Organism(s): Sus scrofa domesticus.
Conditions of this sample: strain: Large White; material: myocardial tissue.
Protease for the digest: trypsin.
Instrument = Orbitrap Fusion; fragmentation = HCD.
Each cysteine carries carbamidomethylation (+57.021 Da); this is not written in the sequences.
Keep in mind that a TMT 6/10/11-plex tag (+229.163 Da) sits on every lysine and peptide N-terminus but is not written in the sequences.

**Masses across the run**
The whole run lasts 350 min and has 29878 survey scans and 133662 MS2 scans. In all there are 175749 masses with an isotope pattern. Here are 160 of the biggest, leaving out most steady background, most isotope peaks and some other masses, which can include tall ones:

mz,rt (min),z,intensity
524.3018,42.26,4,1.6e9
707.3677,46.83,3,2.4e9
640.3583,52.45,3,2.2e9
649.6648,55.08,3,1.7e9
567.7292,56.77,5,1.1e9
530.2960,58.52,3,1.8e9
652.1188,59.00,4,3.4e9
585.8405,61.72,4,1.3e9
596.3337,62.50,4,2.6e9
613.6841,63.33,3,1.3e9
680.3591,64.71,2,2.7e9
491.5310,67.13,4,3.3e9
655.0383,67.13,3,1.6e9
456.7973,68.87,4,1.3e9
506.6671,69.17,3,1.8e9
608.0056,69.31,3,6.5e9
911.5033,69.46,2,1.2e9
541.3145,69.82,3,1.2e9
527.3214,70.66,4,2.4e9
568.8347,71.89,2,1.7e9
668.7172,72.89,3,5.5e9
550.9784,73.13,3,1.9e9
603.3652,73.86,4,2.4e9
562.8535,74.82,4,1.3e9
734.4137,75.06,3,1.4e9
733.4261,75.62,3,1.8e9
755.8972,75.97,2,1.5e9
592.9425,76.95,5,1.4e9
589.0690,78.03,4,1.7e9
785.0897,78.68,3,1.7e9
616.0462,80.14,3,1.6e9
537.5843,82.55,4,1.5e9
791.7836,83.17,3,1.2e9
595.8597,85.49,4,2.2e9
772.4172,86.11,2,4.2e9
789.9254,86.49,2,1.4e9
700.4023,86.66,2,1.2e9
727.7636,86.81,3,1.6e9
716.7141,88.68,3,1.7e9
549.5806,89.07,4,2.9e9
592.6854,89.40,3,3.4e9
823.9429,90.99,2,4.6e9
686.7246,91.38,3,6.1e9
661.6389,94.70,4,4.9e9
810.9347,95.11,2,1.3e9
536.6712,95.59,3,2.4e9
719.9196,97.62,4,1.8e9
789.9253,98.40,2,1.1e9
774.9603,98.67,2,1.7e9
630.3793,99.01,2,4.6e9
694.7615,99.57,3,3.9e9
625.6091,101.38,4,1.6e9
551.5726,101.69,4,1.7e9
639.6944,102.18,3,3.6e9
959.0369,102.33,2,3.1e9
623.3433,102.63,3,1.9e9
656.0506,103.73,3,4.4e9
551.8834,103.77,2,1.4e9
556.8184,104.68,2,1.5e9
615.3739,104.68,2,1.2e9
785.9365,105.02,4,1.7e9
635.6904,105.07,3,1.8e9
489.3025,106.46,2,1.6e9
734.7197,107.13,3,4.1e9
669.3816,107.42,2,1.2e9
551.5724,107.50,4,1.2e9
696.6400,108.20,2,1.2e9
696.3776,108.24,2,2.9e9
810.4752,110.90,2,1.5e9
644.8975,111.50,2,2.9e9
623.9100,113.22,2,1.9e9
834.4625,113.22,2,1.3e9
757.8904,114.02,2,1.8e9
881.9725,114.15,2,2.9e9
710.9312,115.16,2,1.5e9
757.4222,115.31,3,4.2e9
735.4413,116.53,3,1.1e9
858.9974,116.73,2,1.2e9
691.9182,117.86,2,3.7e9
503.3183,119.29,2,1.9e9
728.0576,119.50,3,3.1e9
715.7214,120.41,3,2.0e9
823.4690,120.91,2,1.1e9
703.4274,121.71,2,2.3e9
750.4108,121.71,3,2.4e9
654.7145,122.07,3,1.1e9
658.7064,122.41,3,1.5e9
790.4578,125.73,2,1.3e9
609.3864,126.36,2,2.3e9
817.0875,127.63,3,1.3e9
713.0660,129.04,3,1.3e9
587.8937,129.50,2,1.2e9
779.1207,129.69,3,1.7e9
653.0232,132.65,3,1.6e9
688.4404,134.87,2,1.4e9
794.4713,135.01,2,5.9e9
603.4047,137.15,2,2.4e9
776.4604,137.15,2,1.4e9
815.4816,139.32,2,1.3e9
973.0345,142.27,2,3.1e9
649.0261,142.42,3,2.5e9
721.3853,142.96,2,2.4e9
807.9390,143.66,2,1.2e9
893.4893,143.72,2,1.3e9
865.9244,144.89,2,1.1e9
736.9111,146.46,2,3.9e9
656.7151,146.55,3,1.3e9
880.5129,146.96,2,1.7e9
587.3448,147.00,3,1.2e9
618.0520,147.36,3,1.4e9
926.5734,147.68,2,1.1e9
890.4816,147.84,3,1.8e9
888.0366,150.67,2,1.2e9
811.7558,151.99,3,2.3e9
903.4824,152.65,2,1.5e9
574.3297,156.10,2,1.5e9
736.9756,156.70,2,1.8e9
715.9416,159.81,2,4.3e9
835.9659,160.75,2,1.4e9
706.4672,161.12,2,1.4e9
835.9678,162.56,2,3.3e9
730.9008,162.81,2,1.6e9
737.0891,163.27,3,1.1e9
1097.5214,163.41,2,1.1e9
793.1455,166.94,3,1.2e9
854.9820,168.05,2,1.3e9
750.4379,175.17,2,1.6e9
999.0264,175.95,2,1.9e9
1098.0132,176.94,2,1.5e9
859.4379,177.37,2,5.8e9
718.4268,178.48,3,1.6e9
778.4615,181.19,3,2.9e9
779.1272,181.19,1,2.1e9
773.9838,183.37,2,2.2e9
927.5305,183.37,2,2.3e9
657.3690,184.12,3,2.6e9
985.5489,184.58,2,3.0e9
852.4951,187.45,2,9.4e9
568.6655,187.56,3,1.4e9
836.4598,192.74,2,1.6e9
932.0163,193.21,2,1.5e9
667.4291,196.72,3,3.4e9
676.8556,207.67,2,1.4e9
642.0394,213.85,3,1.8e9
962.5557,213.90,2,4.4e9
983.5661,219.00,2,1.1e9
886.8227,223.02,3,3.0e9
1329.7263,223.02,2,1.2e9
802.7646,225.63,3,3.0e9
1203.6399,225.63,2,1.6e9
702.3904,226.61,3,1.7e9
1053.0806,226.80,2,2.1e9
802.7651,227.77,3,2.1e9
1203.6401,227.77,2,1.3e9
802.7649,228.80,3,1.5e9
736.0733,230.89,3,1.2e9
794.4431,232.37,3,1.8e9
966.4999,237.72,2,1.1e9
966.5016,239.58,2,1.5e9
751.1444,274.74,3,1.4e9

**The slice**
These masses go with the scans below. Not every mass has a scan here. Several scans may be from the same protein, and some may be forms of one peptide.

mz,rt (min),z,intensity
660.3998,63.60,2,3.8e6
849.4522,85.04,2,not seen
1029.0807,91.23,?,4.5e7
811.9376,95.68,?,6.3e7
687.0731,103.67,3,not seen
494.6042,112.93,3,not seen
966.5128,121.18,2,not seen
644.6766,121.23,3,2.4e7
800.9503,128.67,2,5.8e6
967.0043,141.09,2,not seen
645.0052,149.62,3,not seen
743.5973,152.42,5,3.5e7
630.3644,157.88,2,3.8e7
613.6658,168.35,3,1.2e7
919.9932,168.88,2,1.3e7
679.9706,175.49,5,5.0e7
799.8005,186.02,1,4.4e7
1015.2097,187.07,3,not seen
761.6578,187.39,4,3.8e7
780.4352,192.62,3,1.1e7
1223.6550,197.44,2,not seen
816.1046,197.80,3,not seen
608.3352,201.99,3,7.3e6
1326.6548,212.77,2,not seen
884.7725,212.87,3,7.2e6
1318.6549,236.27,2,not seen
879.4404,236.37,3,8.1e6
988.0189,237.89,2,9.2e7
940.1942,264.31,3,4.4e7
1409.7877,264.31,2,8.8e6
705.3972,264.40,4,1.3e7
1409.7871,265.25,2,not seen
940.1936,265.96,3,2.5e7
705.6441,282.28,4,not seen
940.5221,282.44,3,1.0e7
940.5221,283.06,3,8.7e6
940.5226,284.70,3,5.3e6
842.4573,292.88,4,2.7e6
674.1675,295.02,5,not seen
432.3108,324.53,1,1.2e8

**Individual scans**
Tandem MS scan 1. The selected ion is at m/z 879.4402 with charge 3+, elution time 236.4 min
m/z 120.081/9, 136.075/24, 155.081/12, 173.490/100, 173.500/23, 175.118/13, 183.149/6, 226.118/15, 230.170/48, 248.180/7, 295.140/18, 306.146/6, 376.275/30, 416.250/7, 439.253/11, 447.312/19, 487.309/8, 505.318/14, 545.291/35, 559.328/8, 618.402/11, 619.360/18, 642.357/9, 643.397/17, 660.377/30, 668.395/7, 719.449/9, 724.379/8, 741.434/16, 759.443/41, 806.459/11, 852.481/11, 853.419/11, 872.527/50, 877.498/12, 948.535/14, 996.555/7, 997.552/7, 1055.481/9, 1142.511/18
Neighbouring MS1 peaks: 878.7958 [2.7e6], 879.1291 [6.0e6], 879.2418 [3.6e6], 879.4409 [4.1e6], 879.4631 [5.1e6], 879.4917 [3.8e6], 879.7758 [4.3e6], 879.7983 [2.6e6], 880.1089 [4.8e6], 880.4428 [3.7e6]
Peak labels: 175.118: y(1) +R, 724.379: y(6), 853.419: y(7) +E, 1055.481: y(9) +SD, 1142.511: y(10) +S, 559.328: b(3) +ETV, 660.377: b(4) +T, 759.443: b(5) +V, 872.527: b(6) +L, 741.434: b(5)-H2O, 226.118: internal-PGA, 306.146: internal-SFA, 120.081: immonium F, 136.075: immonium Y, 230.170: cleaved tag
Peptide candidates:
1. ETVTVLPGASYFSSDESFAMIR | 0.90
Protein: Succinyl-CoA:3-ketoacid coenzyme A transferase 1, mitochondrial (OXCT1, Q29551)
Another precursor seems to contribute: SLGVGYAAVDNPIFYKPNTAMLLGDAK (4+), giving 376.275: y(1), 447.312: y(2), 487.309: b(3), 619.360: y(4), 643.397: b(5), 806.459: b(6), 877.498: b(7), 948.535: b(8)

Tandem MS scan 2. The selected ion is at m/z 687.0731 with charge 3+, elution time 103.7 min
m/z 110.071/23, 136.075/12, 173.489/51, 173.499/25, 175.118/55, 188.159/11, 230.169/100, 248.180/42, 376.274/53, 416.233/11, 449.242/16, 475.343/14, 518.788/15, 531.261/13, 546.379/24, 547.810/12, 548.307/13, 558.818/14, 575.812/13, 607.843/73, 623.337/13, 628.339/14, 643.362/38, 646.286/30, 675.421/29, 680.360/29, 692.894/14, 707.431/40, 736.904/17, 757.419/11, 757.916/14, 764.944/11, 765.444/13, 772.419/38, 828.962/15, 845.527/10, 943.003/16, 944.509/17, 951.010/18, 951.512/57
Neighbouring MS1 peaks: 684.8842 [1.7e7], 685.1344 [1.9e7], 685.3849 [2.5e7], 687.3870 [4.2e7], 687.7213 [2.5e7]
Peak labels: 376.274: y(1) +K, 475.343: y(2) +V, 546.379: y(3) +A, 675.421: y(4) +E, 845.527: y(6) +AV, 607.843: b(6) 2+, 643.362: b(7) 2+ +A, 692.894: b(8) 2+ +V, 757.419: b(9) 2+ +E, 136.075: immonium Y, 230.169: cleaved tag, 757.916: b(9) 2+ isotope
Peptide candidates:
1. TKFYTDAVEAVK | 0.99
Protein: Succinyl-CoA:3-ketoacid coenzyme A transferase 1, mitochondrial (OXCT1, Q29551)

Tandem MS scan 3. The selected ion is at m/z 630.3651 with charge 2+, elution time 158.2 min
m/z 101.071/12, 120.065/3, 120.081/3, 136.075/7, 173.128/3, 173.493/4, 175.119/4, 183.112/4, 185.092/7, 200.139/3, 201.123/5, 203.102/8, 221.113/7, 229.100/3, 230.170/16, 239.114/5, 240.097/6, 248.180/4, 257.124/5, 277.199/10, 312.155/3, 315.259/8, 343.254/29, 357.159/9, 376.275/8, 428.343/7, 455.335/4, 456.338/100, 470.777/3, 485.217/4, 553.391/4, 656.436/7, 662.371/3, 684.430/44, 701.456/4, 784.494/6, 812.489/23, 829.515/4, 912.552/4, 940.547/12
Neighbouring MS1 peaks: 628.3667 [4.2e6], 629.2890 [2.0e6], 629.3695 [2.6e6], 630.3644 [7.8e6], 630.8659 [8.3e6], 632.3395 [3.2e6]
Peak labels: 120.065: y(1) +T, 221.113: y(2) +T, 343.254: b(1) +L, 456.338: b(2) +I, 553.391: b(3) +P, 684.430: b(4) +M, 812.489: b(5) +Q, 940.547: b(6) +Q, 203.102: y(2)-H2O, 315.259: a(1), 428.343: a(2), 656.436: a(4), 784.494: a(5), 912.552: a(6), 173.128: internal-VT-CO, 183.112: internal-VT-H2O, 201.123: internal-VT, 229.100: internal-PM, 257.124: internal-QQ, 357.159: internal-PMQ, 485.217: internal-PMQQ, 101.071: immonium Q, 230.170: cleaved tag
Peptide candidates:
1. LIPMQQVTT | 0.99
Protein: Succinyl-CoA:3-ketoacid coenzyme A transferase 1, mitochondrial (OXCT1, Q29551)

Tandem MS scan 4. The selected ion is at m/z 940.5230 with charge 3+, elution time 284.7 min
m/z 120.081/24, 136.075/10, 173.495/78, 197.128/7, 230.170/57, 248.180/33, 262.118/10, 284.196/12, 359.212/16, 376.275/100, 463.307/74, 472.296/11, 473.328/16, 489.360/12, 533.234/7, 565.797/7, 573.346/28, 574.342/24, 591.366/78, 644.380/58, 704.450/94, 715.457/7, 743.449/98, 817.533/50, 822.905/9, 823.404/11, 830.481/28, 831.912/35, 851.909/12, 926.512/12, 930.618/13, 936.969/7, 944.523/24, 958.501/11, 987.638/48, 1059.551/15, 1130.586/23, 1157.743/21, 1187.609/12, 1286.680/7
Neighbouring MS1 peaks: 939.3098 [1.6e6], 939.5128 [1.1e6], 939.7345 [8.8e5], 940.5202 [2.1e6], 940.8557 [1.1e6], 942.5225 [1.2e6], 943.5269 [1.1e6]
Peak labels: 376.275: y(1) +K, 463.307: y(2) +S, 591.366: y(3) +Q, 704.450: y(4) +L, 817.533: y(5) +L, 930.618: y(6) +L, 987.638: y(7) +G, 1157.743: y(9) +GL, 359.212: b(1) +E, 472.296: b(2) +L, 573.346: b(3) +T, 644.380: b(4) +A, 743.449: b(5) +V, 830.481: b(6) +S, 944.523: b(7) +N, 1059.551: b(8) +N[+0.9840], 1130.586: b(9) +A, 1187.609: b(10) +G, 1286.680: b(11) +V, 574.342: y(3)-NH3, 926.512: b(7)-H2O, 715.457: a(5), 262.118: internal-NF, 284.196: internal-LGL, 120.081: immonium F, 230.170: cleaved tag
Peptide candidates:
1. ELTAVSNN[+0.9840]AGVDNFGLGLLLQSK | 0.99
Protein: Succinyl-CoA:3-ketoacid coenzyme A transferase 1, mitochondrial (OXCT1, Q29551)

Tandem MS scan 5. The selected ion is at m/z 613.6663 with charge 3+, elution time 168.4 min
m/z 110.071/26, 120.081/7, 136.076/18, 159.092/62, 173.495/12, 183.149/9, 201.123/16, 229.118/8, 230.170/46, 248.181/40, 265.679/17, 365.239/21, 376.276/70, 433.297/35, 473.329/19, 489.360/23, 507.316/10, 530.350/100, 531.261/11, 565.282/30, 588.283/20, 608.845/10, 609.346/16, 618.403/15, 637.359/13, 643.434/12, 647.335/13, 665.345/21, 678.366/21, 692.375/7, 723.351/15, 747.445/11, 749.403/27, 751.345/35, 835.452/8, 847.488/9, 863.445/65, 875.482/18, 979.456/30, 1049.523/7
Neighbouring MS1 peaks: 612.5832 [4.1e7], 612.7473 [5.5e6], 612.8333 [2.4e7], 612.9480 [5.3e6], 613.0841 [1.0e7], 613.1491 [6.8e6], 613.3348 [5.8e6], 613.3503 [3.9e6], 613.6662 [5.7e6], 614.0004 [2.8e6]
Peak labels: 376.276: y(1) +K, 433.297: y(2) +G, 530.350: y(3) +P, 265.679: y(3) 2+, 643.434: y(4) +I, 565.282: b(3) +YGD, 678.366: b(4) +L, 749.403: b(5) +A, 863.445: b(6) +N, 1049.523: b(7) +W, 365.239: a(1), 835.452: a(6), 201.123: internal-DL-CO, 229.118: internal-DL, 136.076: immonium Y, 159.092: immonium W, 230.170: cleaved tag
Peptide candidates:
1. YGDLANWM[+15.9949]IPGK | 0.99
Protein: Succinyl-CoA:3-ketoacid coenzyme A transferase 1, mitochondrial (OXCT1, Q29551)

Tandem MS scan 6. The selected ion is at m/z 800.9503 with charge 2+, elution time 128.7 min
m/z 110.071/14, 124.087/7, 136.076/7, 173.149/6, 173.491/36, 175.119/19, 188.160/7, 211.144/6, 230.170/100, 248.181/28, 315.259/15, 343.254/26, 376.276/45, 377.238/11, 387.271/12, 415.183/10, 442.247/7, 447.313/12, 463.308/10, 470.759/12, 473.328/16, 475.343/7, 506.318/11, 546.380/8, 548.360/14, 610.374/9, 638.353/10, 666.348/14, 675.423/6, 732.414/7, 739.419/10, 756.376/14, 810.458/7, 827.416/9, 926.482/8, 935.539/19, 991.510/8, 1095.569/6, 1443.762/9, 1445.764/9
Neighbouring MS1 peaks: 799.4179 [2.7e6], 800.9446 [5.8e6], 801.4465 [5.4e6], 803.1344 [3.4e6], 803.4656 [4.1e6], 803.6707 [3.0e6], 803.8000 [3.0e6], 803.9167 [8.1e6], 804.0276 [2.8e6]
Relative to scan 2, the neutral mass is about 458.31 Da lighter. Recurring here: that scan's y(1), y(2), y(3) and y(4).
Peak labels: 376.276: y(1) +K, 475.343: y(2) +V, 546.380: y(3) +A, 675.423: y(4) +E, 377.238: b(1) +F, 756.376: b(4) +YTD, 827.416: b(5) +A, 926.482: b(6) +V, 136.076: immonium Y, 230.170: cleaved tag
Peptide candidates:
1. FYTDAVEAVK | 0.99
Protein: Succinyl-CoA:3-ketoacid coenzyme A transferase 1, mitochondrial (OXCT1, Q29551)

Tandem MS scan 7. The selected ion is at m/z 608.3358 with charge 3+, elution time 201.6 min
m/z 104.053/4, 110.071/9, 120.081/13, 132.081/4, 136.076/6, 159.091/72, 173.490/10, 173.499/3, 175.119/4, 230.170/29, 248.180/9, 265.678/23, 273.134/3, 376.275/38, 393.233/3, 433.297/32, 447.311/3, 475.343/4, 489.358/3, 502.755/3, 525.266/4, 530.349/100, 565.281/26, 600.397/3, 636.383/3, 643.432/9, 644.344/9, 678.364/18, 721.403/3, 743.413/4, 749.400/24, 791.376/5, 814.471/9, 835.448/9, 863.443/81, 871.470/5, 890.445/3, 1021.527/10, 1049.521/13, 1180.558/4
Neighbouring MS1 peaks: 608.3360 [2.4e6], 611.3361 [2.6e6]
Relative to scan 5, this peptide measures about 15.99 Da lighter. Recurring here: scan 5's b(5), b(6), b(7), y(1), y(2), y(3), y(3) 2+ and y(4).
Peak labels: 376.275: y(1) +K, 433.297: y(2) +G, 530.349: y(3) +P, 265.678: y(3) 2+, 643.432: y(4) +I, 393.233: b(1) +Y, 565.281: b(3) +GD, 678.364: b(4) +L, 749.400: b(5) +A, 863.443: b(6) +N, 1049.521: b(7) +W, 1180.558: b(8) +M, 721.403: a(5), 835.448: a(6), 1021.527: a(7), 104.053: immonium M, 136.076: immonium Y, 159.091: immonium W, 230.170: cleaved tag
Peptide candidates:
1. YGDLANWMIPGK | 0.99
Protein: Succinyl-CoA:3-ketoacid coenzyme A transferase 1, mitochondrial (OXCT1, Q29551)

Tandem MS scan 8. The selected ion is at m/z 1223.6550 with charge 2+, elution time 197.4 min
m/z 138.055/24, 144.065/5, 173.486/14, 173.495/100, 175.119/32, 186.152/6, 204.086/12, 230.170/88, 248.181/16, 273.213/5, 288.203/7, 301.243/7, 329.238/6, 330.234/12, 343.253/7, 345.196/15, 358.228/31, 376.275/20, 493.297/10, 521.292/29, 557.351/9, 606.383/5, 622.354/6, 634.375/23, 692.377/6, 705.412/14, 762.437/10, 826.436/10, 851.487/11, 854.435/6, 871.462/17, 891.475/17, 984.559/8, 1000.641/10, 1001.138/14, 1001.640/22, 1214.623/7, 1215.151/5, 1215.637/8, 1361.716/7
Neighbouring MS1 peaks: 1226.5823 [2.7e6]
Peak labels: 175.119: y(1) +R, 871.462: y(8), 358.228: b(1) +Q, 521.292: b(2) +Y, 634.375: b(3) +L, 705.412: b(4) +A, 762.437: b(5) +G, 891.475: b(6) +E, 1361.716: b(10), 854.435: y(8)-NH3, 1215.637: b(9)-NH3, 330.234: a(1), 493.297: a(2), 606.383: a(3), 230.170: cleaved tag
Peptide candidates:
1. QYLAGELEVELTPQGTLAER | 0.99
Protein: Succinyl-CoA:3-ketoacid coenzyme A transferase 1, mitochondrial (OXCT1, Q29551)

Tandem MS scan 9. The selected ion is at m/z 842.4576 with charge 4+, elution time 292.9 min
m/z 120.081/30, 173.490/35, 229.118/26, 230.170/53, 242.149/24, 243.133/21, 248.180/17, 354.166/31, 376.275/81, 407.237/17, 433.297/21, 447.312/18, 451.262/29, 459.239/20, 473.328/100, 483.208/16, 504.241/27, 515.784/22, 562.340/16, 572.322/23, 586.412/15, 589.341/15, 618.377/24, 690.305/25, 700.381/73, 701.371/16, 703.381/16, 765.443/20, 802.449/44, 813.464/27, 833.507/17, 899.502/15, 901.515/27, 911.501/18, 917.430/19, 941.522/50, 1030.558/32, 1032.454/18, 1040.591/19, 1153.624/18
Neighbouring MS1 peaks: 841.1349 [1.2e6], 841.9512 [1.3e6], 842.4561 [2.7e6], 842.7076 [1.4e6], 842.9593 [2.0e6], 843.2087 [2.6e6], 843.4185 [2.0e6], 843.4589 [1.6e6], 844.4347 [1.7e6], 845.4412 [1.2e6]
Peak labels: 376.275: y(1) +K, 473.328: y(2) +P, 586.412: y(3) +I, 589.341: y(8) 2+, 703.381: b(5), 802.449: b(6) +V, 901.515: b(7) +V, 1030.558: b(8) +E, 120.081: immonium F, 230.170: cleaved tag
Peptide candidates:
1. AAETTVVEVEEIVDIGSFAPEDIHIPK | 0.90
Protein: Succinyl-CoA:3-ketoacid coenzyme A transferase 1, mitochondrial (OXCT1, Q29551)
Another precursor seems to contribute: NDLQLQVQAEQDNLADAEER (3+), giving 459.239: b(2), 504.241: y(4), 572.322: b(3), 690.305: y(6), 700.381: b(4), 813.464: b(5), 917.430: y(8), 941.522: b(6), 1032.454: y(9), 1040.591: b(7)

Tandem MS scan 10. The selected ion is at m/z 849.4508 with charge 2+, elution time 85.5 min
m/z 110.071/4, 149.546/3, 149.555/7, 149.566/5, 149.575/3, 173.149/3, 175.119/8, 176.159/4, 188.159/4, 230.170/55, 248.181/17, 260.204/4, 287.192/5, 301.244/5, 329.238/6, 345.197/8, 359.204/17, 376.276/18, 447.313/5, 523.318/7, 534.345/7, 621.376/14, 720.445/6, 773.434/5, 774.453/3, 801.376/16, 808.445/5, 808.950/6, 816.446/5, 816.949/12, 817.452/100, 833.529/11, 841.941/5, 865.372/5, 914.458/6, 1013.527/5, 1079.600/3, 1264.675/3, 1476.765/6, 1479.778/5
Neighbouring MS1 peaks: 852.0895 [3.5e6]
Peak labels: 376.276: y(1) +K, 447.313: y(2) +A, 534.345: y(3) +S, 621.376: y(4) +S, 720.445: y(5) +V, 833.529: y(6) +L, 1079.600: y(8) +MD, 1264.675: y(11) +GGA, 287.192: b(1) +G, 865.372: b(7), 801.376: b(7)-CH4SO, 914.458: b(8)-CH4SO, 1013.527: b(9)-CH4SO, 817.452: parent-CH4SO 2+, 230.170: cleaved tag
Peptide candidates:
1. GM[+15.9949]GGAMDLVSSAK | 0.98
Protein: Succinyl-CoA:3-ketoacid coenzyme A transferase 1, mitochondrial (OXCT1, Q29551)

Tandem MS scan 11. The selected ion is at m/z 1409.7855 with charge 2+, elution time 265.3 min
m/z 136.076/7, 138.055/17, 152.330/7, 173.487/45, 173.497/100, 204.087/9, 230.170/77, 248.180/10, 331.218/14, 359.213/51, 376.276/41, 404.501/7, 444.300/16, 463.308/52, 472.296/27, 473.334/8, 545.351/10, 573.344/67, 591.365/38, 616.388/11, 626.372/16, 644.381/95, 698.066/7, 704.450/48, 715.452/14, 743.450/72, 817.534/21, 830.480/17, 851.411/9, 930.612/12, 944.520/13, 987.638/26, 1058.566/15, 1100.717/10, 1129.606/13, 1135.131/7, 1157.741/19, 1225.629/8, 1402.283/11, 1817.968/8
Against scan 4, this peptide measures about 0.99 Da lighter. The peaks in common include that scan's y(1), y(2), y(3), y(4), y(5), y(6), y(7) and y(9). Moved by the same mass: that scan's b(8) to 1058.566, b(9) to 1129.606.
Peak labels: 376.276: y(1) +K, 463.308: y(2) +S, 591.365: y(3) +Q, 704.450: y(4) +L, 817.534: y(5) +L, 930.612: y(6) +L, 987.638: y(7) +G, 1100.717: y(8) +L, 1157.741: y(9) +G, 359.213: b(1) +E, 472.296: b(2) +L, 573.344: b(3) +T, 644.381: b(4) +A, 743.450: b(5) +V, 830.480: b(6) +S, 944.520: b(7) +N, 1058.566: b(8) +N, 1129.606: b(9) +A, 626.372: b(4)-H2O, 331.218: a(1), 444.300: a(2), 545.351: a(3), 616.388: a(4), 715.452: a(5), 230.170: cleaved tag
Peptide candidates:
1. ELTAVSNNAGVDNFGLGLLLQSK | 0.99
Protein: Succinyl-CoA:3-ketoacid coenzyme A transferase 1, mitochondrial (OXCT1, Q29551)

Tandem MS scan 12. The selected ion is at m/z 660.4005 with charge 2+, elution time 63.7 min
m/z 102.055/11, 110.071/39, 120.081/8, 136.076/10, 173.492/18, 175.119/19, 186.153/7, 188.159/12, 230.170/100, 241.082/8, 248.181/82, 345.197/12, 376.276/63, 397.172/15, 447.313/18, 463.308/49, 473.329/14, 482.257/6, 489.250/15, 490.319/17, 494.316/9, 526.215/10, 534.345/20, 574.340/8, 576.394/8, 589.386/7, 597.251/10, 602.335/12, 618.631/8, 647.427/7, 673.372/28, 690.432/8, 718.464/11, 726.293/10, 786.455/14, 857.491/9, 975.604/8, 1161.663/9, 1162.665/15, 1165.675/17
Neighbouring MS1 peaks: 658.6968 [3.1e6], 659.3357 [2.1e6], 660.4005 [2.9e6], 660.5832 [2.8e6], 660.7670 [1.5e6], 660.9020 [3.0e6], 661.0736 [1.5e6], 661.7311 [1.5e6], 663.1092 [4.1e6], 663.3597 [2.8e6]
Peak labels: 376.276: y(1) +K, 463.308: y(2) +S, 534.345: y(3) +A, 647.427: y(4) +I, 718.464: y(5) +A, 975.604: y(8) +GSI, 345.197: b(1) +D, 489.250: b(3) +GS, 602.335: b(4) +I, 673.372: b(5) +A, 786.455: b(6) +I, 857.491: b(7) +A, 574.340: a(4), 230.170: cleaved tag
Peptide candidates:
1. DGSIAIASK | 0.99
Protein: Succinyl-CoA:3-ketoacid coenzyme A transferase 1, mitochondrial (OXCT1, Q29551)

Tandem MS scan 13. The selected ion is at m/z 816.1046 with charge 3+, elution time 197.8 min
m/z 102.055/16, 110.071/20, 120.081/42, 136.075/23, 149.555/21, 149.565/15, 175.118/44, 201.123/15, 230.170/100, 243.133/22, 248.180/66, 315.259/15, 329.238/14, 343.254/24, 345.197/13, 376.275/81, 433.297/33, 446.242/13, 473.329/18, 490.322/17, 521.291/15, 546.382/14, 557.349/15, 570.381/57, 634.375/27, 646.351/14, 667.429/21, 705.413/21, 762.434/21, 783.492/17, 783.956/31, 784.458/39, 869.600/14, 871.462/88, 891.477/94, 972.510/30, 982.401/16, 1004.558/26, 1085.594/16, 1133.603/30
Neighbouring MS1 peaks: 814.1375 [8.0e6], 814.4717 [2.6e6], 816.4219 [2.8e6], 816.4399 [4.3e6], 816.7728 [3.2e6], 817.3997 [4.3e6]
Same neutral mass as scan 8, at another charge and at about the same time. Recurring here: scan 8's b(2), b(3), b(4), b(5), b(6), y(1) and y(8).
Peak labels: 175.118: y(1) +R, 646.351: y(6), 871.462: y(8) +PQ, 972.510: y(9) +T, 1085.594: y(10) +L, 521.291: b(2) +QY, 634.375: b(3) +L, 705.413: b(4) +A, 762.434: b(5) +G, 891.477: b(6) +E, 1004.558: b(7) +L, 1133.603: b(8) +E, 102.055: immonium E, 136.075: immonium Y, 230.170: cleaved tag
Peptide candidates:
1. QYLAGELEVELTPQGTLAER | 0.99
Protein: Succinyl-CoA:3-ketoacid coenzyme A transferase 1, mitochondrial (OXCT1, Q29551)

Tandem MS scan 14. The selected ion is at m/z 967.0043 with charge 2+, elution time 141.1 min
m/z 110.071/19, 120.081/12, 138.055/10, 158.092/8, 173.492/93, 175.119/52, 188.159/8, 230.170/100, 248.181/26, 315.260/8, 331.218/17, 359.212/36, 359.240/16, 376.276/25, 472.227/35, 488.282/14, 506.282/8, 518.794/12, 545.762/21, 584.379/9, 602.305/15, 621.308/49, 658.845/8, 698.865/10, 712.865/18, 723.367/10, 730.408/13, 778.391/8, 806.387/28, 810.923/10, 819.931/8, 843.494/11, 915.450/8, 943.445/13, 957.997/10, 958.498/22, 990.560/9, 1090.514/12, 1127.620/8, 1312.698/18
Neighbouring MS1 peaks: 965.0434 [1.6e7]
Peak labels: 175.119: y(1) +R, 359.240: y(3) +AI, 488.282: y(4) +E, 730.408: y(6) +LE, 843.494: y(7) +I, 990.560: y(8) +F, 1127.620: y(9) +H, 1312.698: y(11) +GQ, 359.212: b(1) +E, 506.282: b(2) +F, 621.308: b(3) +N[+0.9840], 806.387: b(5) +GQ, 943.445: b(6) +H, 1090.514: b(7) +F, 545.762: b(7) 2+, 602.305: b(8) 2+ +I, 658.845: b(9) 2+ +L, 723.367: b(10) 2+ +E, 158.092: y(1)-NH3, 331.218: a(1), 778.391: a(5), 915.450: a(6), 957.997: parent-H2O 2+, 958.498: parent-NH3 2+, 110.071: immonium H, 120.081: immonium F, 230.170: cleaved tag
Peptide candidates:
1. EFN[+0.9840]GQHFILEEAIR | 0.99
Protein: Succinyl-CoA:3-ketoacid coenzyme A transferase 1, mitochondrial (OXCT1, Q29551)

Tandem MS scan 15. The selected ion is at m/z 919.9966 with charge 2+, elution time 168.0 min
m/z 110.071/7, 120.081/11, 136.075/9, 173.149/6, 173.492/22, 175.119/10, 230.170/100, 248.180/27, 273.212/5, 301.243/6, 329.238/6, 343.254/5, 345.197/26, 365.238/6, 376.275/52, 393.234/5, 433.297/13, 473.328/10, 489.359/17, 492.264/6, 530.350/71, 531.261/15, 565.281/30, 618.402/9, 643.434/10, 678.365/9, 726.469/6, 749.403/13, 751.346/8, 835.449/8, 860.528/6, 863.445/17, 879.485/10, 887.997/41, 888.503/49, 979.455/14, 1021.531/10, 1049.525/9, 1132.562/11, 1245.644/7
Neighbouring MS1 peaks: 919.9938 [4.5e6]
Same neutral mass as scan 5, at another charge and at about the same time. Shared peaks include that scan's b(4), b(5), b(6), b(7), y(1), y(2), y(3) and y(4).
Peak labels: 376.275: y(1) +K, 433.297: y(2) +G, 530.350: y(3) +P, 643.434: y(4) +I, 393.234: b(1) +Y, 565.281: b(3) +GD, 678.365: b(4) +L, 749.403: b(5) +A, 863.445: b(6) +N, 1049.525: b(7) +W, 726.469: y(5)-CH4SO, 1132.562: b(8)-CH4SO, 1245.644: b(9)-CH4SO, 365.238: a(1), 835.449: a(6), 1021.531: a(7), 887.997: parent-CH4SO 2+, 136.075: immonium Y, 230.170: cleaved tag, 888.503: parent-CH4SO 2+ isotope
Peptide candidates:
1. YGDLANWM[+15.9949]IPGK | 0.99
Protein: Succinyl-CoA:3-ketoacid coenzyme A transferase 1, mitochondrial (OXCT1, Q29551)

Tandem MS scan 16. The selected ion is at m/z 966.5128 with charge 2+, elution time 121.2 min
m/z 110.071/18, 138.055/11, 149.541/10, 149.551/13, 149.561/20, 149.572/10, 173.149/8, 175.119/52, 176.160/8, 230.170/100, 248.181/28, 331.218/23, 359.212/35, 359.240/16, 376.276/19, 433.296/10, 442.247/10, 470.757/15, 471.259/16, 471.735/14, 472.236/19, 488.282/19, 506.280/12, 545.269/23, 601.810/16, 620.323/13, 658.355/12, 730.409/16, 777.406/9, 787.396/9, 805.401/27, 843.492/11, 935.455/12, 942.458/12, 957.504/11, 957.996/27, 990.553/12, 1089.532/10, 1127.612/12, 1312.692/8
Compared with scan 14, the neutral mass is about 0.98 Da lighter. Shared peaks include that scan's y(1), y(3), y(4), y(6), y(7), y(8), y(9) and y(11). Shifted by that mass, divided by the ion's charge: scan 14's b(3) to 620.323, b(5) to 805.401, b(6) to 942.458, b(7) to 1089.532, b(7) 2+ to 545.269.
Peak labels: 175.119: y(1) +R, 359.240: y(3) +AI, 488.282: y(4) +E, 730.409: y(6) +LE, 843.492: y(7) +I, 990.553: y(8) +F, 1127.612: y(9) +H, 1312.692: y(11) +GQ, 359.212: b(1) +E, 506.280: b(2) +F, 620.323: b(3) +N, 805.401: b(5) +GQ, 942.458: b(6) +H, 1089.532: b(7) +F, 545.269: b(7) 2+, 601.810: b(8) 2+ +I, 658.355: b(9) 2+ +L, 787.396: b(11) 2+ +EE, 471.259: y(4)-NH3, 331.218: a(1), 777.406: a(5), 957.504: parent-H2O 2+, 957.996: parent-NH3 2+, 110.071: immonium H, 230.170: cleaved tag
Peptide candidates:
1. EFNGQHFILEEAIR | 0.99
Protein: Succinyl-CoA:3-ketoacid coenzyme A transferase 1, mitochondrial (OXCT1, Q29551)

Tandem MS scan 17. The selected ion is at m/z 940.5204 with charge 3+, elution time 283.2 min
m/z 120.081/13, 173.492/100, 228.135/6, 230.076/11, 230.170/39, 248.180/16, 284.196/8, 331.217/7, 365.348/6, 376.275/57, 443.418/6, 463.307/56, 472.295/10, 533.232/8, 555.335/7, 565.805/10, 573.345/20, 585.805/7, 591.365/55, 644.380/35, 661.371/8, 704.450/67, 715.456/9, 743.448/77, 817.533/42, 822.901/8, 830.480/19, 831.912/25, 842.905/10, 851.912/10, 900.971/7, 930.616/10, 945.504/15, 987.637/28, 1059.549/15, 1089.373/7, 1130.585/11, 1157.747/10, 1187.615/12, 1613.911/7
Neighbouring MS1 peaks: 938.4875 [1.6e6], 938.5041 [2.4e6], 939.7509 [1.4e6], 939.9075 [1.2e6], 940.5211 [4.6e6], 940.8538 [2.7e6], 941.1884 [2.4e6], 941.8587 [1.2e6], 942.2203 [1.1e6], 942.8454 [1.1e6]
The same precursor as scan 4. A modification may sit on another residue here, which would move the fragments between the two sites. The peaks in common include that scan's y(1), y(2), y(3), y(4), y(5), y(6), y(7) and y(9).
Peak labels: 376.275: y(1) +K, 463.307: y(2) +S, 591.365: y(3) +Q, 704.450: y(4) +L, 817.533: y(5) +L, 930.616: y(6) +L, 987.637: y(7) +G, 1157.747: y(9) +GL, 472.295: b(2) +EL, 573.345: b(3) +T, 644.380: b(4) +A, 743.448: b(5) +V, 830.480: b(6) +S, 945.504: b(7) +N[+0.9840], 1059.549: b(8) +N, 1130.585: b(9) +A, 1187.615: b(10) +G, 555.335: b(3)-H2O, 331.217: a(1), 715.456: a(5), 228.135: internal-AGV, 230.076: internal-N[+0.9840]N, 284.196: internal-LGL, 120.081: immonium F, 230.170: cleaved tag
Peptide candidates:
1. ELTAVSN[+0.9840]NAGVDNFGLGLLLQSK | 0.95
Protein: Succinyl-CoA:3-ketoacid coenzyme A transferase 1, mitochondrial (OXCT1, Q29551)

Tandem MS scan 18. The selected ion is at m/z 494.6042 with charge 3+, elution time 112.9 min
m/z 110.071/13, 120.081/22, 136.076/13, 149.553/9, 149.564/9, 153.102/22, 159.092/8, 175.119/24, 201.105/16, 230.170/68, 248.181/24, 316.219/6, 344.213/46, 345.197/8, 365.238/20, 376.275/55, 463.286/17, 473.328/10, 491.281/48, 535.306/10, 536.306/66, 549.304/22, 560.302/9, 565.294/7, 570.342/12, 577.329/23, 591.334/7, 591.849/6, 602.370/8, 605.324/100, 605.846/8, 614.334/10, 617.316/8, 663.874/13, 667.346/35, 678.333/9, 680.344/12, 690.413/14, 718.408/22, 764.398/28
Peak labels: 376.275: y(1) +K, 536.306: y(2) +C, 667.346: y(3) +M, 764.398: y(4) +P, 344.213: b(1) +N, 491.281: b(2) +F, 605.324: b(3) +N, 718.408: b(4) +L, 316.219: a(1), 463.286: a(2), 577.329: a(3), 690.413: a(4), 120.081: immonium F, 230.170: cleaved tag
Peptide candidates:
1. NFNLPMCK | 0.99
Protein: Succinyl-CoA:3-ketoacid coenzyme A transferase 1, mitochondrial (OXCT1, Q29551)

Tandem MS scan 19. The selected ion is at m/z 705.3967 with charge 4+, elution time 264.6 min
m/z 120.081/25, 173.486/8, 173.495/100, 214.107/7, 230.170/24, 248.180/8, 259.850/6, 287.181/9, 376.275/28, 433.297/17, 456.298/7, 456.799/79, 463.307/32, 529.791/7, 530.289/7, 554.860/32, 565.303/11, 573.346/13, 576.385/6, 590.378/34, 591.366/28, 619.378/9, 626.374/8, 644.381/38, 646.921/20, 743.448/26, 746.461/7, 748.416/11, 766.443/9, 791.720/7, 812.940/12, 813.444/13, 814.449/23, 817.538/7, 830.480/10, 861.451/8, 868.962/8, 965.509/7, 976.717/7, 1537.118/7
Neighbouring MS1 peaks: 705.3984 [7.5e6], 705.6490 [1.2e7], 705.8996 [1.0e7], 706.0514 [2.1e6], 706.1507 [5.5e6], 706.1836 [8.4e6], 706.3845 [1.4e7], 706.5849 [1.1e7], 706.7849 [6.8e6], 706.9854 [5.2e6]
Same neutral mass as scan 11, in a different charge state. The peaks in common include that scan's b(3), b(4), b(5), b(6), y(1), y(2), y(3) and y(5).
Peak labels: 376.275: y(1) +K, 463.307: y(2) +S, 591.366: y(3) +Q, 817.538: y(5) +LL, 573.346: b(3) +ELT, 644.381: b(4) +A, 743.448: b(5) +V, 830.480: b(6) +S, 287.181: y(3)-H2O 2+, 626.374: b(4)-H2O, 120.081: immonium F, 230.170: cleaved tag
Peptide candidates:
1. ELTAVSNNAGVDNFGLGLLLQSK | 0.90
Protein: Succinyl-CoA:3-ketoacid coenzyme A transferase 1, mitochondrial (OXCT1, Q29551)

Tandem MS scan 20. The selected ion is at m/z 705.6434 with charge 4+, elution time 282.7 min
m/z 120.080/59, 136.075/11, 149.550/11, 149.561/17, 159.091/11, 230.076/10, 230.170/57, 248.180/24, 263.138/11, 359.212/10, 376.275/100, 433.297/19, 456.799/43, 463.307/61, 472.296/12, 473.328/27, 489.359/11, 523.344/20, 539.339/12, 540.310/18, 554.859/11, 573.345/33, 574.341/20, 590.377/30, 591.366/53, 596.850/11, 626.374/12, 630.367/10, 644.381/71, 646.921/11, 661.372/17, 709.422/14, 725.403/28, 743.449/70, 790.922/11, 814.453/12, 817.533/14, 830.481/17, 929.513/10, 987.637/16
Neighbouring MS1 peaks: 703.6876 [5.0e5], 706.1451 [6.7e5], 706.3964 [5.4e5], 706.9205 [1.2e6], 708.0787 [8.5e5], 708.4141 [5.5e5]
Peak labels: 376.275: y(1) +K, 463.307: y(2) +S, 591.366: y(3) +Q, 817.533: y(5) +LL, 987.637: y(7) +GL, 359.212: b(1) +E, 472.296: b(2) +L, 573.345: b(3) +T, 644.381: b(4) +A, 743.449: b(5) +V, 830.481: b(6) +S, 574.341: y(3)-NH3, 929.513: y(16)-H2O 2+, 626.374: b(4)-H2O, 230.076: internal-NN[+0.9840], 120.080: immonium F, 230.170: cleaved tag
Peptide candidates:
1. ELTAVSNN[+0.9840]AGVDNFGLGLLLQSK | 0.35
2. ELTAVSNNAGVDN[+0.9840]FGLGLLLQSK | 0.35
3. ELTAVSN[+0.9840]NAGVDNFGLGLLLQSK | 0.20
Protein: Succinyl-CoA:3-ketoacid coenzyme A transferase 1, mitochondrial (OXCT1, Q29551)

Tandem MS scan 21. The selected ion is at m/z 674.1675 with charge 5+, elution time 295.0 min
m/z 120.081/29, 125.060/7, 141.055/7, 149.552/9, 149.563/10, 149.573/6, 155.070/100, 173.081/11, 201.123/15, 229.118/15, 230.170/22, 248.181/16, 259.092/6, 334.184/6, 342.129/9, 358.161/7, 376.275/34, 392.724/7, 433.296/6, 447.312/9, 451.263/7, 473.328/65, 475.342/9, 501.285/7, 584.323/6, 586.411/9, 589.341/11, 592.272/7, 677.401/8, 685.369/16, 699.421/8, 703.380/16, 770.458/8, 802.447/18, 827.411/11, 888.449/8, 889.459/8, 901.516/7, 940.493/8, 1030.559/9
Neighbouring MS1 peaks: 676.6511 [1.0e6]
The same neutral mass as scan 9, in a different charge state, but 2 min later. Recurring here: that scan's b(5), b(6), b(7), b(8), y(1), y(2), y(3) and y(8) 2+.
Peak labels: 376.275: y(1) +K, 473.328: y(2) +P, 586.411: y(3) +I, 589.341: y(8) 2+, 501.285: b(3) +AAE, 703.380: b(5) +TT, 802.447: b(6) +V, 901.516: b(7) +V, 1030.559: b(8) +E, 584.323: b(4)-H2O, 685.369: b(5)-H2O, 342.129: internal-PED, 358.161: internal-EVE, 592.272: internal-PEDIH, 120.081: immonium F, 230.170: cleaved tag
Peptide candidates:
1. AAETTVVEVEEIVDIGSFAPEDIHIPK | 0.90
Protein: Succinyl-CoA:3-ketoacid coenzyme A transferase 1, mitochondrial (OXCT1, Q29551)

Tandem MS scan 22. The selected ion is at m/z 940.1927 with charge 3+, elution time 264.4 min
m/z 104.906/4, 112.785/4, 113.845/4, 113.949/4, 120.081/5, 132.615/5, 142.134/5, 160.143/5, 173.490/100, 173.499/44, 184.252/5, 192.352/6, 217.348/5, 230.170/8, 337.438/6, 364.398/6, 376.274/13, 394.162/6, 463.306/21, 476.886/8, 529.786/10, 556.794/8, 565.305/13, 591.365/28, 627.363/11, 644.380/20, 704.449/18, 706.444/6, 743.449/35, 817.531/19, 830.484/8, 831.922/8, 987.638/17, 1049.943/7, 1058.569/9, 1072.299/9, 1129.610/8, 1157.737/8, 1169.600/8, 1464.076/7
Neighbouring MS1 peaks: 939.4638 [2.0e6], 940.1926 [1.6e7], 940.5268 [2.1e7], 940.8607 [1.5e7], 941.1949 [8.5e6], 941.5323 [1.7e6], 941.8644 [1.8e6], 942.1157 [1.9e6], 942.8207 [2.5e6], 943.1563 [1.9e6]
Same neutral mass as scan 11, in a different charge state. Shared peaks include scan 11's b(9), y(1), y(2), y(3), y(4), y(5), y(7) and y(9).
Peak labels: 376.274: y(1) +K, 463.306: y(2) +S, 591.365: y(3) +Q, 704.449: y(4) +L, 817.531: y(5) +L, 987.638: y(7) +GL, 1157.737: y(9) +GL, 644.380: b(4), 743.449: b(5) +V, 830.484: b(6) +S, 1058.569: b(8) +NN, 1129.610: b(9) +A, 1169.600: b(10)-NH3, 120.081: immonium F, 230.170: cleaved tag
Peptide candidates:
1. ELTAVSNNAGVDNFGLGLLLQSK | 0.99
Protein: Succinyl-CoA:3-ketoacid coenzyme A transferase 1, mitochondrial (OXCT1, Q29551)

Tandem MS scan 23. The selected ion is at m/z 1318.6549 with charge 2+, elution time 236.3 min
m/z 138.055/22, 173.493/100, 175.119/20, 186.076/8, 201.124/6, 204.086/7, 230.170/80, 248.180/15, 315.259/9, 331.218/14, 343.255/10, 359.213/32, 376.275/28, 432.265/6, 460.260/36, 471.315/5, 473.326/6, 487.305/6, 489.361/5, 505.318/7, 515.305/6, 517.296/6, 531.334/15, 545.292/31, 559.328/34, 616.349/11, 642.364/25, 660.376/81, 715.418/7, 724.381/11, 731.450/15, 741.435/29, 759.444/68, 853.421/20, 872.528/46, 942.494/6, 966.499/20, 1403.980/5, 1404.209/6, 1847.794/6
The same neutral mass as scan 1, at another charge and at about the same time. Shared peaks include scan 1's b(3), b(4), b(5), b(6), y(1), y(6) and y(7).
Peak labels: 175.119: y(1) +R, 724.381: y(6), 853.421: y(7) +E, 359.213: b(1) +E, 460.260: b(2) +T, 559.328: b(3) +V, 660.376: b(4) +T, 759.444: b(5) +V, 872.528: b(6) +L, 642.364: b(4)-H2O, 741.435: b(5)-H2O, 331.218: a(1), 432.265: a(2), 531.334: a(3), 731.450: a(5), 201.124: internal-TV, 230.170: cleaved tag
Peptide candidates:
1. ETVTVLPGASYFSSDESFAMIR | 0.90
Protein: Succinyl-CoA:3-ketoacid coenzyme A transferase 1, mitochondrial (OXCT1, Q29551)

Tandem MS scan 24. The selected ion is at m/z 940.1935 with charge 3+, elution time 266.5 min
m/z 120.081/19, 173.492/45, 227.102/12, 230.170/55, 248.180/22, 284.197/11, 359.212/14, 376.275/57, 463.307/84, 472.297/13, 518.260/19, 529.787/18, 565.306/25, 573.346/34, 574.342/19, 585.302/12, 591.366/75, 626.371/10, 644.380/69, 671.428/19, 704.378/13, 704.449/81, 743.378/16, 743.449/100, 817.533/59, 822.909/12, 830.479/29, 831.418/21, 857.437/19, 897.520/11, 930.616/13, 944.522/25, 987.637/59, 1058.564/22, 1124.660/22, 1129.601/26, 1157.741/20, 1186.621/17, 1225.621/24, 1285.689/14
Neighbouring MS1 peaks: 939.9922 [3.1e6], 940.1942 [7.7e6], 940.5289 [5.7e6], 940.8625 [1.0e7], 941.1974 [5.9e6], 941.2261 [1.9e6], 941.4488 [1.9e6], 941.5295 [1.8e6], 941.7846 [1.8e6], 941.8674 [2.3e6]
The same neutral mass as scan 19, in a different charge state, but 2 min later. The peaks in common include that scan's b(3), b(4), b(5), b(6), y(1), y(2), y(3) and y(5).
Peak labels: 376.275: y(1) +K, 463.307: y(2) +S, 591.366: y(3) +Q, 704.449: y(4) +L, 817.533: y(5) +L, 930.616: y(6) +L, 987.637: y(7) +G, 1157.741: y(9) +GL, 359.212: b(1) +E, 472.297: b(2) +L, 573.346: b(3) +T, 644.380: b(4) +A, 743.449: b(5) +V, 830.479: b(6) +S, 944.522: b(7) +N, 1058.564: b(8) +N, 1129.601: b(9) +A, 1186.621: b(10) +G, 1285.689: b(11) +V, 574.342: y(3)-NH3, 626.371: b(4)-H2O, 284.197: internal-LGL, 120.081: immonium F, 230.170: cleaved tag
Peptide candidates:
1. ELTAVSNNAGVDNFGLGLLLQSK | 0.99
Protein: Succinyl-CoA:3-ketoacid coenzyme A transferase 1, mitochondrial (OXCT1, Q29551)

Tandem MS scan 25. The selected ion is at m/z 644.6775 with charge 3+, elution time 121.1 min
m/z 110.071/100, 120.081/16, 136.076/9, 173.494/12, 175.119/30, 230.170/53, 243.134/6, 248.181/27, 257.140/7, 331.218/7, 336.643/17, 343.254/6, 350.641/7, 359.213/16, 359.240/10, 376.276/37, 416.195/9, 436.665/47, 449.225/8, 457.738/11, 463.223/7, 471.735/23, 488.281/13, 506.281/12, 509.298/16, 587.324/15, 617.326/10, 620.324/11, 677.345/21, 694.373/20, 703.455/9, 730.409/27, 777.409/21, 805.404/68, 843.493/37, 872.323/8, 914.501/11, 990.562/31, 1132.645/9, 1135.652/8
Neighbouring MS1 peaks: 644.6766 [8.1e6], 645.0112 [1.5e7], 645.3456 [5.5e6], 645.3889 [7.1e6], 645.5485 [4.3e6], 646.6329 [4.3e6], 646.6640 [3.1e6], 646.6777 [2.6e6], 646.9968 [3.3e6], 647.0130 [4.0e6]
Same neutral mass as scan 16, at another charge and at about the same time. The peaks in common include scan 16's b(3), b(5), y(1), y(3), y(4), y(6), y(7) and y(8).
Peak labels: 175.119: y(1) +R, 359.240: y(3) +AI, 488.281: y(4) +E, 617.326: y(5) +E, 730.409: y(6) +L, 843.493: y(7) +I, 990.562: y(8) +F, 359.213: b(1) +E, 506.281: b(2) +F, 620.324: b(3) +N, 677.345: b(4) +G, 805.404: b(5) +Q, 471.735: b(6) 2+ +H, 463.223: b(6)-NH3 2+, 331.218: a(1), 777.409: a(5), 243.134: internal-LE, 110.071: immonium H, 120.081: immonium F, 230.170: cleaved tag
Peptide candidates:
1. EFNGQHFILEEAIR | 0.99
Protein: Succinyl-CoA:3-ketoacid coenzyme A transferase 1, mitochondrial (OXCT1, Q29551)

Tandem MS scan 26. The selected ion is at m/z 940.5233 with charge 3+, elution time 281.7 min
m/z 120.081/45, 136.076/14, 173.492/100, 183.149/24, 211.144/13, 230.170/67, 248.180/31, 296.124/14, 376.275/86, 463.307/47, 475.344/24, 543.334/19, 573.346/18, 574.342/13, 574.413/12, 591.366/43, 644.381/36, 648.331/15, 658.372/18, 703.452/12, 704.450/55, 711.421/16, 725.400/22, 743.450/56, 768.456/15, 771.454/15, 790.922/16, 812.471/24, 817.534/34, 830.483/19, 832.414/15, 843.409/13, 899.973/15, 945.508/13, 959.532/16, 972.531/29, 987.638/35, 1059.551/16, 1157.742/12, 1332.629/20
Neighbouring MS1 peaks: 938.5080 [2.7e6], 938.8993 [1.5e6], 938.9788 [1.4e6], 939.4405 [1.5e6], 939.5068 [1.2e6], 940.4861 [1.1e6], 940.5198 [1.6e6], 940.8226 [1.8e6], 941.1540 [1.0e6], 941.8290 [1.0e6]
The same precursor as scan 4, but 3 min earlier. A modification may sit on another residue here, which would move the fragments between the two sites. The peaks in common include that scan's b(8), y(1), y(2), y(3), y(4), y(5), y(7) and y(9).
Peak labels: 376.275: y(1) +K, 463.307: y(2) +S, 591.366: y(3) +Q, 704.450: y(4) +L, 817.534: y(5) +L, 987.638: y(7) +GL, 1157.742: y(9) +GL, 573.346: b(3) +ELT, 644.381: b(4) +A, 743.450: b(5) +V, 830.483: b(6) +S, 945.508: b(7) +N[+0.9840], 1059.551: b(8) +N, 574.342: y(3)-NH3, 812.471: b(6)-H2O, 120.081: immonium F, 230.170: cleaved tag
Peptide candidates:
1. ELTAVSN[+0.9840]NAGVDNFGLGLLLQSK | 0.90
2. ELTAVSNN[+0.9840]AGVDNFGLGLLLQSK | 0.05
Protein: Succinyl-CoA:3-ketoacid coenzyme A transferase 1, mitochondrial (OXCT1, Q29551)

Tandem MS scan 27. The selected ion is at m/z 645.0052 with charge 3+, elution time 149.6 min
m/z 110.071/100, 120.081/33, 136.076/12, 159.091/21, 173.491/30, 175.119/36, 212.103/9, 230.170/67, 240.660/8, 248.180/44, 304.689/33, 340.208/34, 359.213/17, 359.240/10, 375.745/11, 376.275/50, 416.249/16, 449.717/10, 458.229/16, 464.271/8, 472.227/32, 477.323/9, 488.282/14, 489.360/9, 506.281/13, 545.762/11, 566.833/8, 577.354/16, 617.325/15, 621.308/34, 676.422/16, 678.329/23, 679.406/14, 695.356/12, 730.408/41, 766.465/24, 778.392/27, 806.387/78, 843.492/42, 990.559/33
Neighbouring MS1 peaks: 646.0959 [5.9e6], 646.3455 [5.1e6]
The same neutral mass as scan 14, at another charge, but 9 min later. Shared peaks include that scan's b(5), b(7) 2+, y(1), y(3), y(4), y(6), y(7) and y(8).
Peak labels: 175.119: y(1) +R, 359.240: y(3) +AI, 488.282: y(4) +E, 617.325: y(5) +E, 730.408: y(6) +L, 843.492: y(7) +I, 990.559: y(8) +F, 359.213: b(1) +E, 506.281: b(2) +F, 621.308: b(3) +N[+0.9840], 678.329: b(4) +G, 806.387: b(5) +Q, 472.227: b(6) 2+ +H, 545.762: b(7) 2+ +F, 778.392: a(5), 110.071: immonium H, 120.081: immonium F, 230.170: cleaved tag
Peptide candidates:
1. EFN[+0.9840]GQHFILEEAIR | 0.99
Protein: Succinyl-CoA:3-ketoacid coenzyme A transferase 1, mitochondrial (OXCT1, Q29551)

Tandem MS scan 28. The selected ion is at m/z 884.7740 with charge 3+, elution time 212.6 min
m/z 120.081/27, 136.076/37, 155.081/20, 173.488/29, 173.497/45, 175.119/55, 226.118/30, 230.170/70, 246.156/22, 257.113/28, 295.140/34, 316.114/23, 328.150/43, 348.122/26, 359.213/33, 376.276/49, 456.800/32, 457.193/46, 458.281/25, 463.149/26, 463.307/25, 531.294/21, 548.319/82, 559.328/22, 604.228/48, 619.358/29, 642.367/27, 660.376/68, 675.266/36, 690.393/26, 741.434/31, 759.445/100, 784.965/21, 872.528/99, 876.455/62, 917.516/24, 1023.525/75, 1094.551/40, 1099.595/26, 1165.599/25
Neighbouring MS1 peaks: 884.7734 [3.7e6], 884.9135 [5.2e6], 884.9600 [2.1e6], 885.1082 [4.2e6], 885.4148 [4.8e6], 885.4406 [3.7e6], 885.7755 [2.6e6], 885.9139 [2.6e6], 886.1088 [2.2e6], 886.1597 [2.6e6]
Compared with scan 1, the neutral mass is about 16.00 Da heavier. Recurring here: scan 1's b(3), b(4), b(5), b(6) and y(1).
Peak labels: 175.119: y(1) +R, 359.213: b(1) +E, 559.328: b(3) +TV, 660.376: b(4) +T, 759.445: b(5) +V, 872.528: b(6) +L, 642.367: b(4)-H2O, 741.434: b(5)-H2O, 226.118: internal-PGA, 120.081: immonium F, 136.076: immonium Y, 230.170: cleaved tag
Peptide candidates:
1. ETVTVLPGASYFSSDESFAM[+15.9949]IR | 0.90
Protein: Succinyl-CoA:3-ketoacid coenzyme A transferase 1, mitochondrial (OXCT1, Q29551)

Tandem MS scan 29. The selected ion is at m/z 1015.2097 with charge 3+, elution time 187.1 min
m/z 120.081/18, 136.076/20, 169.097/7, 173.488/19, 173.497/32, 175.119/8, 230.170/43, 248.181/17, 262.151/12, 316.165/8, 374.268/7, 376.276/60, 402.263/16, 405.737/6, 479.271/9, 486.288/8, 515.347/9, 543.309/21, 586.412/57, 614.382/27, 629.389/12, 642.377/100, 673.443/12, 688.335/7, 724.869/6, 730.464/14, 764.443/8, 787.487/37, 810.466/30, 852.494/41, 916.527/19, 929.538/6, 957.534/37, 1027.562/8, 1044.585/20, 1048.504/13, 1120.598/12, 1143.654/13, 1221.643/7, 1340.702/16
Peak labels: 376.276: y(1) +K, 586.412: y(3) +PI, 673.443: y(4) +S, 730.464: y(5) +G, 787.487: y(6) +G, 916.527: y(7) +E, 1044.585: y(8) +Q, 1143.654: y(9) +V, 486.288: b(4), 543.309: b(5) +G, 642.377: b(6) +V, 810.466: b(8) +PA, 957.534: b(9) +F, 1120.598: b(10) +Y, 1221.643: b(11) +T, 1027.562: y(8)-NH3, 614.382: a(6), 929.538: a(9), 169.097: internal-PA, 316.165: internal-PAF, 120.081: immonium F, 136.076: immonium Y, 230.170: cleaved tag
Peptide candidates:
1. AGGAGVPAFYTSTGYGTLVQEGGSPIK | 0.99
Protein: Succinyl-CoA:3-ketoacid coenzyme A transferase 1, mitochondrial (OXCT1, Q29551)

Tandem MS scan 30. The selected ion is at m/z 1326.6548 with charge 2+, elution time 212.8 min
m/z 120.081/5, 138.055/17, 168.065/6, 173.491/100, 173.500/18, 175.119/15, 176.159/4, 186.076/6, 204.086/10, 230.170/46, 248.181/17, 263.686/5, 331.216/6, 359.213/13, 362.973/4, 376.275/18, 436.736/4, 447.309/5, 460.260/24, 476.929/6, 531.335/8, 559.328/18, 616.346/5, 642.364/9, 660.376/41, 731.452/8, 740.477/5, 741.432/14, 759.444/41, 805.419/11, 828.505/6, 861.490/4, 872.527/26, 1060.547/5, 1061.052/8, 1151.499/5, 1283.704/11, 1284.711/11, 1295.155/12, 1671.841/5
Same neutral mass as scan 28, at another charge and at about the same time. Shared peaks include scan 28's b(1), b(3), b(4), b(5), b(6) and y(1).
Peak labels: 175.119: y(1) +R, 359.213: b(1) +E, 460.260: b(2) +T, 559.328: b(3) +V, 660.376: b(4) +T, 759.444: b(5) +V, 872.527: b(6) +L, 805.419: y(7)-CH4SO, 642.364: b(4)-H2O, 741.432: b(5)-H2O, 331.216: a(1), 531.335: a(3), 731.452: a(5), 120.081: immonium F, 230.170: cleaved tag
Peptide candidates:
1. ETVTVLPGASYFSSDESFAM[+15.9949]IR | 0.90
Protein: Succinyl-CoA:3-ketoacid coenzyme A transferase 1, mitochondrial (OXCT1, Q29551)

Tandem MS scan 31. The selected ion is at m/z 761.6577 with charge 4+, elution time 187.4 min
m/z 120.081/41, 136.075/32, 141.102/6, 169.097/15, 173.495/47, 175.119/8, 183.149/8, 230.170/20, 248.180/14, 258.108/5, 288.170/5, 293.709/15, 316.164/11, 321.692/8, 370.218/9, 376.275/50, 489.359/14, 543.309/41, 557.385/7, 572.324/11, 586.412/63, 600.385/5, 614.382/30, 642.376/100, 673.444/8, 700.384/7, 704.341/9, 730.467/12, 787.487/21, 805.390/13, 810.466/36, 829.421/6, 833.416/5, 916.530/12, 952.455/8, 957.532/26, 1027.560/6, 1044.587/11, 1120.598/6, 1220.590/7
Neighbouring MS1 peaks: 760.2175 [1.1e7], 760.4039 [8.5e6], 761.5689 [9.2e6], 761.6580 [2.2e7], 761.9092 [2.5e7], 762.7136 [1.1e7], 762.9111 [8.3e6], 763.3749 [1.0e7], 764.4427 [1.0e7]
The same neutral mass as scan 29, at another charge and at about the same time. The peaks in common include scan 29's b(10), y(1), y(3), y(4), y(5), y(6), y(7) and y(8).
Peak labels: 376.275: y(1) +K, 489.359: y(2) +I, 586.412: y(3) +P, 293.709: y(3) 2+, 673.444: y(4) +S, 730.467: y(5) +G, 787.487: y(6) +G, 916.530: y(7) +E, 1044.587: y(8) +Q, 543.309: b(5), 642.376: b(6) +V, 810.466: b(8) +PA, 957.532: b(9) +F, 1120.598: b(10) +Y, 1027.560: y(8)-NH3, 614.382: a(6), 141.102: internal-PA-CO, 169.097: internal-PA, 258.108: internal-QE, 316.164: internal-PAF, 120.081: immonium F, 136.075: immonium Y, 230.170: cleaved tag
Peptide candidates:
1. AGGAGVPAFYTSTGYGTLVQEGGSPIK | 0.99
Protein: Succinyl-CoA:3-ketoacid coenzyme A transferase 1, mitochondrial (OXCT1, Q29551)
Another precursor seems to contribute: STNGDTFLGGEDFDQALLR (3+), giving 175.119: y(1), 600.385: y(5), 704.341: b(5), 805.390: b(6), 952.455: b(7), 1220.590: y(11)

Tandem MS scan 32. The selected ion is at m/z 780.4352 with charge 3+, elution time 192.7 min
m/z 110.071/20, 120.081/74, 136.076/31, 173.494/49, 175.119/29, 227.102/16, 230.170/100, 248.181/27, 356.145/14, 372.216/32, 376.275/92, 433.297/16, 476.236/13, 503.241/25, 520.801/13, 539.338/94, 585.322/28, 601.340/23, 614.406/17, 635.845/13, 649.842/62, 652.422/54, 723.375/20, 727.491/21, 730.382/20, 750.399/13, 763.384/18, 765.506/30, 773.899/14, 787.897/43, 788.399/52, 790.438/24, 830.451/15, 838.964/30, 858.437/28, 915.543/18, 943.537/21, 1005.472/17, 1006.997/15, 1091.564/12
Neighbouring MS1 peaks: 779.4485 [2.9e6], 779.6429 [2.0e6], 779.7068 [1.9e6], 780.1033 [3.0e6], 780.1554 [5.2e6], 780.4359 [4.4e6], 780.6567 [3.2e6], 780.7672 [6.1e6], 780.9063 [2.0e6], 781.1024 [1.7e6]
Peak labels: 376.275: y(1) +K, 539.338: y(2) +Y, 652.422: y(3) +L, 765.506: y(4) +L, 372.216: b(4) 2+, 830.451: b(5) +S, 943.537: b(6) +L, 520.801: b(7) 2+ +P, 585.322: b(8) 2+ +E, 649.842: b(9) 2+ +E, 723.375: b(10) 2+ +F, 787.897: b(11) 2+ +E, 915.543: a(6), 227.102: internal-PE, 356.145: internal-PEE, 120.081: immonium F, 136.076: immonium Y, 230.170: cleaved tag, 788.399: b(11) 2+ isotope
Peptide candidates:
1. LREDSLPEEFELLYK | 0.99
Protein: Popeye domain containing 2 (POPDC2, F1SPB4)

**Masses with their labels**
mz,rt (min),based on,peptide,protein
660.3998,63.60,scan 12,DGSIAIASK,OXCT1
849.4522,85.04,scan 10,GM[+15.9949]GGAMDLVSSAK,OXCT1
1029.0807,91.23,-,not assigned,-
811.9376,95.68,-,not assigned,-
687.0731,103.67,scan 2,TKFYTDAVEAVK,OXCT1
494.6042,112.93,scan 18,NFNLPMCK,OXCT1
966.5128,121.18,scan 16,EFNGQHFILEEAIR,OXCT1
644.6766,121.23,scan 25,EFNGQHFILEEAIR,OXCT1
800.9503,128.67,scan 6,FYTDAVEAVK,OXCT1
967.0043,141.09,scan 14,EFN[+0.9840]GQHFILEEAIR,OXCT1
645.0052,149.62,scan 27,EFN[+0.9840]GQHFILEEAIR,OXCT1
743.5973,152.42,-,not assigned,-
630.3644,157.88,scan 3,LIPMQQVTT,OXCT1
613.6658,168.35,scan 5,YGDLANWM[+15.9949]IPGK,OXCT1
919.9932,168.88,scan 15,YGDLANWM[+15.9949]IPGK,OXCT1
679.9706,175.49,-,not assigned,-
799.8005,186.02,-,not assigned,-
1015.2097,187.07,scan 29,AGGAGVPAFYTSTGYGTLVQEGGSPIK,OXCT1
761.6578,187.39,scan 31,AGGAGVPAFYTSTGYGTLVQEGGSPIK,OXCT1
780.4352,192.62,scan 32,LREDSLPEEFELLYK,POPDC2
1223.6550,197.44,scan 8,QYLAGELEVELTPQGTLAER,OXCT1
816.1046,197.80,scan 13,QYLAGELEVELTPQGTLAER,OXCT1
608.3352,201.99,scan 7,YGDLANWMIPGK,OXCT1
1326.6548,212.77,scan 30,ETVTVLPGASYFSSDESFAM[+15.9949]IR,OXCT1
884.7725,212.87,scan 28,ETVTVLPGASYFSSDESFAM[+15.9949]IR,OXCT1
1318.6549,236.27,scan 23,ETVTVLPGASYFSSDESFAMIR,OXCT1
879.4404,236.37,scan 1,ETVTVLPGASYFSSDESFAMIR,OXCT1
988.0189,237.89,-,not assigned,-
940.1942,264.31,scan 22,ELTAVSNNAGVDNFGLGLLLQSK,OXCT1
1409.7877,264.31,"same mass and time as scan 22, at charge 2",ELTAVSNNAGVDNFGLGLLLQSK,OXCT1
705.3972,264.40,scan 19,ELTAVSNNAGVDNFGLGLLLQSK,OXCT1
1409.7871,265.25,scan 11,ELTAVSNNAGVDNFGLGLLLQSK,OXCT1
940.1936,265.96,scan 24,ELTAVSNNAGVDNFGLGLLLQSK,OXCT1
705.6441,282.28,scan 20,ELTAVSNN[+0.9840]AGVDNFGLGLLLQSK (site uncertain),OXCT1
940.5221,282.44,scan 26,ELTAVSN[+0.9840]NAGVDNFGLGLLLQSK (site uncertain),OXCT1
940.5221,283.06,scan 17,ELTAVSN[+0.9840]NAGVDNFGLGLLLQSK,OXCT1
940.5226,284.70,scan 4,ELTAVSNN[+0.9840]AGVDNFGLGLLLQSK,OXCT1
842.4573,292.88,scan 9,AAETTVVEVEEIVDIGSFAPEDIHIPK,OXCT1
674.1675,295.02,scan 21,AAETTVVEVEEIVDIGSFAPEDIHIPK,OXCT1
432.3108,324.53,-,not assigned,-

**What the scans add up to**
- Scans 1, 2, 3, 4, 5, 6, 7, 8, 9, 10, 11, 12, 13, 14, 15, 16, 17, 18, 19, 20, 21, 22, 23, 24, 25, 26, 27, 28, 29, 30 and 31: 13 peptides of Succinyl-CoA:3-ketoacid coenzyme A transferase 1, mitochondrial (OXCT1, Q29551). These scans cover residues 40-51, 84-106, 125-144, 147-173, 177-185, 191-204, 229-263, 369-390, 407-418, 422-434 and 512-520 of its 520 residues.